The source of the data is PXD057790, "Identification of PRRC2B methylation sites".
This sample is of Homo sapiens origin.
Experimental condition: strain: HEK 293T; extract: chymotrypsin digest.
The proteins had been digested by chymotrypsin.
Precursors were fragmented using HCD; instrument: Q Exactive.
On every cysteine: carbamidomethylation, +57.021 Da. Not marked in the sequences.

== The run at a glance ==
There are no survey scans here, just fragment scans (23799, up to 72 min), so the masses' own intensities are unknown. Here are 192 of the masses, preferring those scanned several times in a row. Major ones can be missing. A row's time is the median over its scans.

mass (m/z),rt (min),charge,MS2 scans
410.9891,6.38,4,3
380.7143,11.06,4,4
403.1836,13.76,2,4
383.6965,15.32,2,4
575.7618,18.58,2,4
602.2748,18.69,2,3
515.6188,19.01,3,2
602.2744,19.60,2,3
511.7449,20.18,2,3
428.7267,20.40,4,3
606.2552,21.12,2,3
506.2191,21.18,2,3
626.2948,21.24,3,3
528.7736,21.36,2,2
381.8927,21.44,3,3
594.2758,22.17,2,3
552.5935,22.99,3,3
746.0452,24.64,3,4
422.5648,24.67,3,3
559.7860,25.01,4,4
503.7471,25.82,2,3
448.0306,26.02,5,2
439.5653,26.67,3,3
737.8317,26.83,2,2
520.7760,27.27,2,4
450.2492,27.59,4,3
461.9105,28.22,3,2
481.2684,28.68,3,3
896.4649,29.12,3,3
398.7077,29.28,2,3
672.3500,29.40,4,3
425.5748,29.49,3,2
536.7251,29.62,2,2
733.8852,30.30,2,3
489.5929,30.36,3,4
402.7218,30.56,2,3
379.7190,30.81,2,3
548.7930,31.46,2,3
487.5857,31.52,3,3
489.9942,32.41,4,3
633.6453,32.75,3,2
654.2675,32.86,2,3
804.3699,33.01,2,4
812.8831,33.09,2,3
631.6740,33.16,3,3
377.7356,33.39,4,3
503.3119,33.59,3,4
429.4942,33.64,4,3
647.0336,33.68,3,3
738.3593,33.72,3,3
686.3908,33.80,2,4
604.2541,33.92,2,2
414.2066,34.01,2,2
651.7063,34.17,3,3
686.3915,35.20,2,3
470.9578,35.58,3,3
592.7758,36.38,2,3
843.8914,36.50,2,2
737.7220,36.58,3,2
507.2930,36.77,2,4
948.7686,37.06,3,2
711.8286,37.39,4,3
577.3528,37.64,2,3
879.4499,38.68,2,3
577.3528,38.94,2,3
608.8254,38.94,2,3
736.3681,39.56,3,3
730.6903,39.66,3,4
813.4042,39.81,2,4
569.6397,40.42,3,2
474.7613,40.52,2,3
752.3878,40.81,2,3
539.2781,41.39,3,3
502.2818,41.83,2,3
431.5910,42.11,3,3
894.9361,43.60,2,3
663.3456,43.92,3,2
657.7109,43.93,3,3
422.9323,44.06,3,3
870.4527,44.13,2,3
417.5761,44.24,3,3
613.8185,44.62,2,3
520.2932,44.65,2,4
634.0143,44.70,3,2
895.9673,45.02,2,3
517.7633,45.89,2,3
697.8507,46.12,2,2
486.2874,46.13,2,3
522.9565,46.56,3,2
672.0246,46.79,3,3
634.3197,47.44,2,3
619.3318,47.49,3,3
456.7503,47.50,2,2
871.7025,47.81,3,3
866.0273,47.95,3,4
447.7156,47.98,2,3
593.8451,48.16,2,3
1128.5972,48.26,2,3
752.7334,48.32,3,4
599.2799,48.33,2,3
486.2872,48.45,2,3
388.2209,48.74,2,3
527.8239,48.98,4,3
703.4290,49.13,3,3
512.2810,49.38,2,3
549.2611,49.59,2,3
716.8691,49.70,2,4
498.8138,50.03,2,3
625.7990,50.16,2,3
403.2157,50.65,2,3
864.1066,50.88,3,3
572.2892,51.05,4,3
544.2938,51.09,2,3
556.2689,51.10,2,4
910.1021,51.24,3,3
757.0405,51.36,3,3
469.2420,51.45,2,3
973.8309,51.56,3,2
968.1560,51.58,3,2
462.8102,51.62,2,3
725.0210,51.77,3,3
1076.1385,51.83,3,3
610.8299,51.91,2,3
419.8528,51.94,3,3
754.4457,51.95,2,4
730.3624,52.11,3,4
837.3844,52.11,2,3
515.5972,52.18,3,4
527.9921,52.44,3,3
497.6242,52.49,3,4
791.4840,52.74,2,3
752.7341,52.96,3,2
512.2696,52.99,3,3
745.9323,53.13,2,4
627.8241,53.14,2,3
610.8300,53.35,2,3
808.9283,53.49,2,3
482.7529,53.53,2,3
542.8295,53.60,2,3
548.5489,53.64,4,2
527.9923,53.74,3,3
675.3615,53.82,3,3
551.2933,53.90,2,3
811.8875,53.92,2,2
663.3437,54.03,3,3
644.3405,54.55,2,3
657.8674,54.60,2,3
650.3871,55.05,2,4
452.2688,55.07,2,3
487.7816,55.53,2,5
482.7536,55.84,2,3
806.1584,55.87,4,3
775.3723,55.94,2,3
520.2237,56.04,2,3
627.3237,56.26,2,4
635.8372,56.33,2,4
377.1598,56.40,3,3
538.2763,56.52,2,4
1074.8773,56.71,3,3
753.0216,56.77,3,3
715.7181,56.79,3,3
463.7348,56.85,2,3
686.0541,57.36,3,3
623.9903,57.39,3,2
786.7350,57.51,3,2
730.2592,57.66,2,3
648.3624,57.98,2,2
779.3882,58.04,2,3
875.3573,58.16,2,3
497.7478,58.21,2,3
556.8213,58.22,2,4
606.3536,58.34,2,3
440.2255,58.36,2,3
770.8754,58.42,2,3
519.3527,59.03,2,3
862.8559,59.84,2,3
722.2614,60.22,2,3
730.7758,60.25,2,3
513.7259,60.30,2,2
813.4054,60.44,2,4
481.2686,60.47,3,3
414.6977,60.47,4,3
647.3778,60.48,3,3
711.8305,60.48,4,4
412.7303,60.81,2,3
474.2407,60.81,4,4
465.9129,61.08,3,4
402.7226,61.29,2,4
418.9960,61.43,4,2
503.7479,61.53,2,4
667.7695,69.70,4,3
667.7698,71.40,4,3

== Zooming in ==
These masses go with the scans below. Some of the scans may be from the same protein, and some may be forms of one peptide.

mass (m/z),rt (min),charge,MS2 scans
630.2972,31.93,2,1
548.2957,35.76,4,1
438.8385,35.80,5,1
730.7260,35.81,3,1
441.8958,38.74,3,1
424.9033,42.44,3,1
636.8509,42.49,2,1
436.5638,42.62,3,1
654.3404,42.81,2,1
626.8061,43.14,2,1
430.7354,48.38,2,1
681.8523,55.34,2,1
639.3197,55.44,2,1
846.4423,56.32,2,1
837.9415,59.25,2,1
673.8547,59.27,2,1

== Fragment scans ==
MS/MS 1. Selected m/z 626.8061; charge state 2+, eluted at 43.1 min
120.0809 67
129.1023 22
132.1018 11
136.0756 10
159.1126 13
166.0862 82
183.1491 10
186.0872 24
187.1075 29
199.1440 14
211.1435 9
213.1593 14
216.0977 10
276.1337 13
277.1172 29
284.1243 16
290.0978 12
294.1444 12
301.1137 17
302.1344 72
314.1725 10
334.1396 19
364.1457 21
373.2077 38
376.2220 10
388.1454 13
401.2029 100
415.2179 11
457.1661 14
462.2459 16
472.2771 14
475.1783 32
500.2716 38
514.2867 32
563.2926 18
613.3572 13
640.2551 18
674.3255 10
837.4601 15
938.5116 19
Potential peptides:
  VSDVVISSDGQF: firm, 99%
What each peak is: imm. F at 120.0809, a2 at 159.1126, y1 at 166.0862, internal GQ at 186.0872, b2 at 187.1075, internal VV at 199.1440, internal VI at 213.1593, y2-H2O at 276.1337, y2-NH3 at 277.1172, b3-H2O at 284.1243, internal SSD at 290.0978, y2 at 294.1444, internal DGQ at 301.1137, b3 at 302.1344, internal DVV at 314.1725, y3-NH3 at 334.1396, a4 at 373.2077, internal SDGQ at 388.1454, b4 at 401.2029, a5 at 472.2771, b5 at 500.2716, b6 at 613.3572, y6 at 640.2551

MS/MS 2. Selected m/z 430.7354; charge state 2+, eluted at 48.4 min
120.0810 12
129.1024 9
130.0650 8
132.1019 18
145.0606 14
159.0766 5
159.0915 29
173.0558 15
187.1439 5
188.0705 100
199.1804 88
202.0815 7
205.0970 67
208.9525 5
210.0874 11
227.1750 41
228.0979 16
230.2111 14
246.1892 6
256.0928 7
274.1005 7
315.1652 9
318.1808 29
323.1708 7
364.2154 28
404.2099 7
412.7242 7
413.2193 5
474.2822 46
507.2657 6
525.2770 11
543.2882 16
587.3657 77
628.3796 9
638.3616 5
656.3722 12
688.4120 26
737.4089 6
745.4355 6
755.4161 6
Potential peptides:
  DGTLRLW: good, 95%
What each peak is: a2 at 145.0606, internal GT at 159.0766, imm. W at 159.0915, b2 at 173.0558, y1 at 205.0970, b3-H2O at 256.0928, b3 at 274.1005, y2 at 318.1808, y6-H2O++ at 364.2154, y3 at 474.2822, b5-H2O at 525.2770, b5 at 543.2882, y4 at 587.3657, a6 at 628.3796, b6-H2O at 638.3616, b6 at 656.3722, y5 at 688.4120, y6 at 745.4355

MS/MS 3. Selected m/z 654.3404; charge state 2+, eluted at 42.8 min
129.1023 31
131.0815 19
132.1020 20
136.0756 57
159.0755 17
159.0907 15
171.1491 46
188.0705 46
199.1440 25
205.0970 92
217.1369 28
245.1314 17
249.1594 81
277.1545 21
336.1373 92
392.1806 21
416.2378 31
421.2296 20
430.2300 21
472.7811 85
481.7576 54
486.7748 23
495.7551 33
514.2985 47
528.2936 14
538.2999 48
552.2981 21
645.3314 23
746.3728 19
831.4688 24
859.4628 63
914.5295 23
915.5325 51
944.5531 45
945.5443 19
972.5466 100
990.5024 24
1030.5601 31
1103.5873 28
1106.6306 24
Potential peptides:
  SASRDKTIIMW: firm, 99%
What each peak is: a2 at 131.0815, b2 at 159.0755, imm. W at 159.0907, y1 at 205.0970, y2 at 336.1373, b8-H2O++ at 421.2296, b9++ at 486.7748, b10++ at 552.2981, b6 at 645.3314, b7 at 746.3728, a8 at 831.4688, b8 at 859.4628, a9 at 944.5531, b9 at 972.5466, b10 at 1103.5873

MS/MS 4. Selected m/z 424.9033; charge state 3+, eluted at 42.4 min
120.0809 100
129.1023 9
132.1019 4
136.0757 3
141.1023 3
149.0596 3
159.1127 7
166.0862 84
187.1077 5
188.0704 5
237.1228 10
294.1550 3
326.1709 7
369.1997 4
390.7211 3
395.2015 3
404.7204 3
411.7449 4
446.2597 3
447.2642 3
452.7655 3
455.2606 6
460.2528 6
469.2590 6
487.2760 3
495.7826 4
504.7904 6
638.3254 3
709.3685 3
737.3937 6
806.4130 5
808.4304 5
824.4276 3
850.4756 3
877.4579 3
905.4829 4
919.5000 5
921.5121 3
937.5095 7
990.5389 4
Potential peptides:
  VGHTKDVLSVAF: firm, 99%
What each peak is: imm. F at 120.0809, a2 at 129.1023, internal SV-CO at 159.1127, y1 at 166.0862, internal SV at 187.1077, y2 at 237.1228, b3 at 294.1550, b7++ at 369.1997, b4 at 395.2015, b9-H2O++ at 460.2528, b9++ at 469.2590, b6 at 638.3254, b7 at 737.3937, b8 at 850.4756, b9-H2O at 919.5000, b9 at 937.5095

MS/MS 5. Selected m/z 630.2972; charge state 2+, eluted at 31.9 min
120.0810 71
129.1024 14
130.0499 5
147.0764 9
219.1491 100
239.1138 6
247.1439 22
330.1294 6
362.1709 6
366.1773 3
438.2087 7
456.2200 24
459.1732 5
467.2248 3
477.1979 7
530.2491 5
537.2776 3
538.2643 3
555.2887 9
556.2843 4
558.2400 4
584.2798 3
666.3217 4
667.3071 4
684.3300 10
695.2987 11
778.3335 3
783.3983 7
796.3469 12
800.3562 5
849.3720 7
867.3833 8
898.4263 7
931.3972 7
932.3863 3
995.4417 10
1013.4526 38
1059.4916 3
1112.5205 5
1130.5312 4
Potential peptides:
  FVDDVEVHTAQ: firm, 99%
What each peak is: imm. F at 120.0810, y1-NH3 at 130.0499, y1 at 147.0764, a2 at 219.1491, internal HT at 239.1138, b2 at 247.1439, internal VDD at 330.1294, b3 at 362.1709, internal EVH at 366.1773, y4-H2O at 438.2087, y4 at 456.2200, internal DDVE at 459.1732, internal EVHT at 467.2248, b4 at 477.1979, y5-H2O at 537.2776, y5-NH3 at 538.2643, y5 at 555.2887, y6-H2O at 666.3217, y6-NH3 at 667.3071, y6 at 684.3300, y7 at 783.3983, y8 at 898.4263, y9-H2O at 995.4417, y9 at 1013.4526, y10 at 1112.5205

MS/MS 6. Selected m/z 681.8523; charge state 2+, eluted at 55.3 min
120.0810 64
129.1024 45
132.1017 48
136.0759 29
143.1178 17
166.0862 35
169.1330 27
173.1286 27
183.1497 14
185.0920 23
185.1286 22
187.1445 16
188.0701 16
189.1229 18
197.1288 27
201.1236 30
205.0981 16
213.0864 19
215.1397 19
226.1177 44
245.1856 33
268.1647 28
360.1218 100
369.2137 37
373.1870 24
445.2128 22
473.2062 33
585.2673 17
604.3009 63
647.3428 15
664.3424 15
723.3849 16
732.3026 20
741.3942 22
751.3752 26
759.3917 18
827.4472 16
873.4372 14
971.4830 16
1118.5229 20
Potential peptides:
  IATTPQFPDM(ox)IL: firm, 99%
What each peak is: imm. F at 120.0810, y1 at 132.1017, b2 at 185.1286, y2 at 245.1856, b3-H2O at 268.1647, internal PDM(ox) at 360.1218, b4-H2O at 369.2137, internal PQF at 373.1870, internal PDM(ox)I at 473.2062, internal PQFPD at 585.2673, y5 at 604.3009, internal PQFPDM(ox) at 732.3026, b7-H2O at 741.3942, y6 at 751.3752, b9 at 971.4830, b10 at 1118.5229

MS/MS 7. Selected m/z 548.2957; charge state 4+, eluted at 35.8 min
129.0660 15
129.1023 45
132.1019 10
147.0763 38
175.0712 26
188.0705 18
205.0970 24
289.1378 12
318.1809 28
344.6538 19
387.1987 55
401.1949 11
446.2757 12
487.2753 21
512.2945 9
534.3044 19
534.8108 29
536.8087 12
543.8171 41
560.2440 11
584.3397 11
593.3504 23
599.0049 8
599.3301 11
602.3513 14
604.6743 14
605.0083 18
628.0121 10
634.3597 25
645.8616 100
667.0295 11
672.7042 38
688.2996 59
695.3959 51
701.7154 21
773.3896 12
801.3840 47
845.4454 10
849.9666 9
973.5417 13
Potential peptides:
  SSDNRQIVSGSRDKTIKLW: firm, 99%
What each peak is: a2 at 147.0763, b2 at 175.0712, y1 at 205.0970, y2 at 318.1809, b6++ at 344.6538, b7++ at 401.1949, y3 at 446.2757, internal NRQI at 512.2945, b5 at 560.2440, y10++ at 602.3513, y16+++ at 634.3597, y11++ at 645.8616, y17+++ at 672.7042, b6 at 688.2996, y12++ at 695.3959, y18+++ at 701.7154, a7 at 773.3896, b7 at 801.3840

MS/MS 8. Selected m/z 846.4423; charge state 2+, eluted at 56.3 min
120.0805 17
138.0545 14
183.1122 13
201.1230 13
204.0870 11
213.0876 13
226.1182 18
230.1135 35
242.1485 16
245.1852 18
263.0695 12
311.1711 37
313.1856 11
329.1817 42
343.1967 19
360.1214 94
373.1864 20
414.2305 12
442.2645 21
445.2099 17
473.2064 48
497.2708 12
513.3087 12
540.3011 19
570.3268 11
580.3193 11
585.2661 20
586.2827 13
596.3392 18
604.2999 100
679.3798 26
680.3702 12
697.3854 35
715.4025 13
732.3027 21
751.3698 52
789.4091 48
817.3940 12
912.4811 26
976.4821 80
Potential peptides:
  VTQIATTPQFPDM(ox)IL via the M+1 peak: firm, 99%
What each peak is: imm. F at 120.0805, b2-H2O at 183.1122, b2 at 201.1230, internal PD at 213.0876, internal PQ at 226.1182, internal TQ at 230.1135, internal QI at 242.1485, y2 at 245.1852, internal DM(ox) at 263.0695, b3-H2O at 311.1711, internal QIA at 313.1856, b3 at 329.1817, internal TQI at 343.1967, internal PDM(ox) at 360.1214, internal PQF at 373.1864, b4 at 442.2645, internal PDM(ox)I at 473.2064, b5 at 513.3087, y5-CH4SO at 540.3011, internal PQFPD at 585.2661, y5-H2O at 586.2827, b6-H2O at 596.3392, y5 at 604.2999, b7-H2O at 697.3854, b7 at 715.4025, internal PQFPDM(ox) at 732.3027, y6 at 751.3698, y8-CH4SO at 912.4811, y8 at 976.4821

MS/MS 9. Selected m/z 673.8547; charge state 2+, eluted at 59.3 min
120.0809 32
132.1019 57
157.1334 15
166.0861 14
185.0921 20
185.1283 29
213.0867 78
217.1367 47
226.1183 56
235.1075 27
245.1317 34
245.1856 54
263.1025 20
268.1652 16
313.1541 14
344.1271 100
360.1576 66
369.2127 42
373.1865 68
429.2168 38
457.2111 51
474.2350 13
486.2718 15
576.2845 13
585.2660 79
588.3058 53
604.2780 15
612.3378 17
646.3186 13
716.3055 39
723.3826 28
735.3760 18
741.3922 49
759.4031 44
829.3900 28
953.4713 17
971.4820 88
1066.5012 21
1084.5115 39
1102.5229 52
Relative to scan 6, this peptide measures about 16.00 Da lighter. Shared peaks include that scan's b2, b9, y1 and y2. Shifted by that mass: scan 6's b10 to 1102.5229, y5 to 588.3058, y6 to 735.3760.
Potential peptides:
  IATTPQFPDMIL: firm, 99%
What each peak is: imm. F at 120.0809, y1 at 132.1019, a2 at 157.1334, internal PD-CO at 185.0921, b2 at 185.1283, internal PD at 213.0867, internal MI-CO at 217.1367, internal PQ at 226.1183, internal MI at 245.1317, y2 at 245.1856, b3-H2O at 268.1652, internal PDM at 344.1271, internal FPD at 360.1576, b4-H2O at 369.2127, internal PQF at 373.1865, internal PDMI at 457.2111, internal TPQF at 474.2350, internal PQFPD at 585.2660, y5 at 588.3058, b6 at 612.3378, internal PQFPDM at 716.3055, y6 at 735.3760, b7-H2O at 741.3922, b7 at 759.4031, b9-H2O at 953.4713, b9 at 971.4820, b10-H2O at 1084.5115, b10 at 1102.5229

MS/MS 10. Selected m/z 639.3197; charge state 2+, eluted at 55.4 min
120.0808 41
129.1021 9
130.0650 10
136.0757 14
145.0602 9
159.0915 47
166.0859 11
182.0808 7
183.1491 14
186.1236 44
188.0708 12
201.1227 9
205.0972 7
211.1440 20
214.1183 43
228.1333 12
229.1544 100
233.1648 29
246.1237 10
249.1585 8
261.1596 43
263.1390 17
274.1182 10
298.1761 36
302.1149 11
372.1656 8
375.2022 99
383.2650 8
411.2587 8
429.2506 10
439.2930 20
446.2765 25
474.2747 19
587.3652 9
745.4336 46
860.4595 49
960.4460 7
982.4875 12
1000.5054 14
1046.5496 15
Against scan 2, this peptide measures about 417.17 Da heavier. The peaks in common include that scan's y1, y3, y4 and y6. Shifted by that mass: scan 2's b5 to 960.4460 (b9 here).
Potential peptides:
  SGSWDGTLRLW: firm, 99%
What each peak is: b2 at 145.0602, imm. W at 159.0915, y1 at 205.0972, y3 at 474.2747, y4 at 587.3652, y6 at 745.4336, y7 at 860.4595, b9 at 960.4460, y8 at 1046.5496

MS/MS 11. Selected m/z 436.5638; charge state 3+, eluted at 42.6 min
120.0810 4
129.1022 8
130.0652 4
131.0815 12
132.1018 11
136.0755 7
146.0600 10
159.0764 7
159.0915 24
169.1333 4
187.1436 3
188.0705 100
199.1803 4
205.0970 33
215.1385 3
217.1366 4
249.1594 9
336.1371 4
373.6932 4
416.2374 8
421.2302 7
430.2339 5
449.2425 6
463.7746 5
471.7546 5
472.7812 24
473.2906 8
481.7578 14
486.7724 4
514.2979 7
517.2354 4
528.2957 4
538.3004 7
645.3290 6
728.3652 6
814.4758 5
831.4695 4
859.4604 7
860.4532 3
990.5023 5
Same neutral mass as scan 3, in a different charge state and at about the same time. The peaks in common include that scan's b2, b6, b8, b9++, y1 and y2.
Potential peptides:
  SASRDKTIIMW: firm, 99%
What each peak is: a2 at 131.0815, b2 at 159.0764, imm. W at 159.0915, y1 at 205.0970, y2 at 336.1371, b7++ at 373.6932, b8-H2O++ at 421.2302, b8++ at 430.2339, b9++ at 486.7724, b5 at 517.2354, b6 at 645.3290, b7-H2O at 728.3652, a8 at 831.4695, b8 at 859.4604

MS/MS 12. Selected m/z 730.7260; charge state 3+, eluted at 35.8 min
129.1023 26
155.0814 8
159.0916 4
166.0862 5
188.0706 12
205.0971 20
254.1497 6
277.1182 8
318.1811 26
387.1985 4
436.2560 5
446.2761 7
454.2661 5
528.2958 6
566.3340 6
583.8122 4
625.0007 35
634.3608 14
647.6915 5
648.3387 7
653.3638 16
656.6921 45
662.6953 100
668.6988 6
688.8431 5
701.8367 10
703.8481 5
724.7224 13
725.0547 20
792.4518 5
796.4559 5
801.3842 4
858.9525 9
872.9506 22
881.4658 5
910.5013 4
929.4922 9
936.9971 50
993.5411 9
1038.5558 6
Same neutral mass as scan 7, in a different charge state and at about the same time. Shared peaks include scan 7's b7, y1, y2, y3 and y16+++.
Potential peptides:
  SSDNRQIVSGSRDKTIKLW: good, 90%
What each peak is: imm. W at 159.0916, y1 at 205.0971, y2 at 318.1811, y3 at 446.2761, y16+++ at 634.3608, b13++ at 701.8367, prec-H2O+++ at 724.7224, prec-NH3+++ at 725.0547, b7 at 801.3842, b16++ at 872.9506, b17++ at 936.9971, b18++ at 993.5411
Apparently also in the isolation window: PGVTVKDVNQQEF (2+), giving b2 at 155.0814, y1 at 166.0862, b3 at 254.1497, b5 at 454.2661, b8 at 796.4559, b9 at 910.5013, b10 at 1038.5558

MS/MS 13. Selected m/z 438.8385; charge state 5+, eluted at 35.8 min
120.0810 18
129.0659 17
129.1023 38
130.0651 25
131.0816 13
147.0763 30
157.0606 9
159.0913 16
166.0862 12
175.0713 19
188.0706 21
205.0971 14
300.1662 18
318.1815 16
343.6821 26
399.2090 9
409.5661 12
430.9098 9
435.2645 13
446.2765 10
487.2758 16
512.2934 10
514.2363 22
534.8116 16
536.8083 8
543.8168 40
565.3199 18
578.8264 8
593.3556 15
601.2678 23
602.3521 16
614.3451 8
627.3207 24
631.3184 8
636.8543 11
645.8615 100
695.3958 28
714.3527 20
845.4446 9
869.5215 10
Same neutral mass as scan 12, at another charge and at about the same time. Shared peaks include scan 12's y1, y2 and y3.
Potential peptides:
  SSDNRQIVSGSRDKTIKLW: good, 90%
What each peak is: a2 at 147.0763, b2-H2O at 157.0606, imm. W at 159.0913, b2 at 175.0713, y1 at 205.0971, y2 at 318.1815, internal NRQ at 399.2090, y11+++ at 430.9098, y3 at 446.2765, internal NRQI at 512.2934, internal DNRQ at 514.2363, y9-NH3++ at 565.3199, y11-H2O++ at 636.8543, y11++ at 645.8615, y12++ at 695.3958

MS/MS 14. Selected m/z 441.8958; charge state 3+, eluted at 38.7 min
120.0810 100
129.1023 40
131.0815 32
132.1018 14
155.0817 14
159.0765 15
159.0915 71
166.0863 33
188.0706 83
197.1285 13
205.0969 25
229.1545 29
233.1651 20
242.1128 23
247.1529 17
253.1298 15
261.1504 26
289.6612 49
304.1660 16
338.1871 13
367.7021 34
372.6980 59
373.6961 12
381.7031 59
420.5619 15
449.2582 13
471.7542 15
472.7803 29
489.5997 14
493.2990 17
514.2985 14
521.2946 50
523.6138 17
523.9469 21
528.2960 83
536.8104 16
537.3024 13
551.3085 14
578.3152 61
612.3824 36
Compared with scan 11, the neutral mass is about 16.00 Da heavier. Recurring here: scan 11's b2, b7++ and y1.
Potential peptides:
  SASRDKTIIM(ox)W: good, 90%
What each peak is: a2 at 131.0815, b2 at 159.0765, imm. W at 159.0915, y1 at 205.0969, b7++ at 373.6961, prec-CH4SO+++ at 420.5619, y4-CH4SO at 514.2985

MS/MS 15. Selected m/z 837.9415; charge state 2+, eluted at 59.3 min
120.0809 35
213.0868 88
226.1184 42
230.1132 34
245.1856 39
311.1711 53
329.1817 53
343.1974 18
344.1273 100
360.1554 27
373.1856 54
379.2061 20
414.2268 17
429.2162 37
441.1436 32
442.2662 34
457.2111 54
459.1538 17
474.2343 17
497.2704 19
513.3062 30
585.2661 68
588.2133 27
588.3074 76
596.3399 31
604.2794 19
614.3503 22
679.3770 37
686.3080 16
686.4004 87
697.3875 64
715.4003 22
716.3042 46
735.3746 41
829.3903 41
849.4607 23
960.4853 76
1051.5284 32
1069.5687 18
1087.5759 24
Against scan 9, this peptide measures about 328.17 Da heavier. Recurring here: that scan's y2, y5 and y6. Shifted by that mass: that scan's b2 to 513.3062 (b5 here), b7 to 1087.5759 (b10 here).
Potential peptides:
  VTQIATTPQFPDMIL: firm, 99%
What each peak is: imm. F at 120.0809, y2 at 245.1856, b3-H2O at 311.1711, b3 at 329.1817, internal TQI at 343.1974, internal PDM at 344.1273, internal FPD at 360.1554, internal PQF at 373.1856, b4 at 442.2662, internal PDMI at 457.2111, internal TPQF at 474.2343, b5 at 513.3062, internal PQFPD at 585.2661, y5 at 588.3074, b6-H2O at 596.3399, b6 at 614.3503, b7-H2O at 697.3875, b7 at 715.4003, internal PQFPDM at 716.3042, y6 at 735.3746, y8 at 960.4853, b10-H2O at 1069.5687, b10 at 1087.5759

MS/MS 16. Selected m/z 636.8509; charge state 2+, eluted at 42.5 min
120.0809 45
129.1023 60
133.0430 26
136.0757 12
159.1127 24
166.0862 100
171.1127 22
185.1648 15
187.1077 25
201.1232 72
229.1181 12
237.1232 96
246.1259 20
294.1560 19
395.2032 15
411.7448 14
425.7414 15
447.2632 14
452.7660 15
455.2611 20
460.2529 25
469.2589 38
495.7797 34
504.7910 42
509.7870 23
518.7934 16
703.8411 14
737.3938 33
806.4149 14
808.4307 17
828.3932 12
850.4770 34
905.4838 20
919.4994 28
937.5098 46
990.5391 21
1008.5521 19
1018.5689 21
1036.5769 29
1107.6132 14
Same neutral mass as scan 4, in a different charge state and at about the same time. Recurring here: scan 4's b3, b4, b7, b8, b9, b9++, y1 and y2.
Potential peptides:
  VGHTKDVLSVAF: firm, 99%
What each peak is: imm. F at 120.0809, a2 at 129.1023, internal SV-CO at 159.1127, y1 at 166.0862, internal VA at 171.1127, internal SV at 187.1077, internal LS at 201.1232, y2 at 237.1232, b3 at 294.1560, b4 at 395.2032, b8++ at 425.7414, b9-H2O++ at 460.2529, b9++ at 469.2589, b10-H2O++ at 509.7870, b10++ at 518.7934, b7 at 737.3938, b8 at 850.4770, b9-H2O at 919.4994, b9 at 937.5098, b10-H2O at 1018.5689, b10 at 1036.5769, b11 at 1107.6132

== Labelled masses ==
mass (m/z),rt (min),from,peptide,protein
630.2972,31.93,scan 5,FVDDVEVHTAQ,-
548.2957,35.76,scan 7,SSDNRQIVSGSRDKTIKLW,RACK1
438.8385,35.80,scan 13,SSDNRQIVSGSRDKTIKLW,RACK1
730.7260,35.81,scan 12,SSDNRQIVSGSRDKTIKLW,RACK1
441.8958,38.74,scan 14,SASRDKTIIM(ox)W,RACK1
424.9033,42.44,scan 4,VGHTKDVLSVAF,RACK1
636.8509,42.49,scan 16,VGHTKDVLSVAF,RACK1
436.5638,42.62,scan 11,SASRDKTIIMW,RACK1
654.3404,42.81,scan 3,SASRDKTIIMW,RACK1
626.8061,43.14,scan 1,VSDVVISSDGQF,RACK1
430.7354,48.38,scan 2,DGTLRLW,RACK1 (or a close relative)
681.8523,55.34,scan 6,IATTPQFPDM(ox)IL,RACK1
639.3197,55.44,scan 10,SGSWDGTLRLW,RACK1
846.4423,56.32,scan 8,VTQIATTPQFPDM(ox)IL via the M+1 peak,RACK1
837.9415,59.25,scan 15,VTQIATTPQFPDMIL,RACK1
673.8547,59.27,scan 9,IATTPQFPDMIL,RACK1

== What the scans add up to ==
- Scans 1, 2, 3, 4, 6, 7, 8, 9, 10, 11, 12, 13, 14, 15 and 16: 8 peptides of Small ribosomal subunit protein RACK1 (RACK1, P63244). These scans cover residues 18-43, 66-77, 80-90 and 102-132 of its 317 residues. 1 of the peptides could also come from a close relative.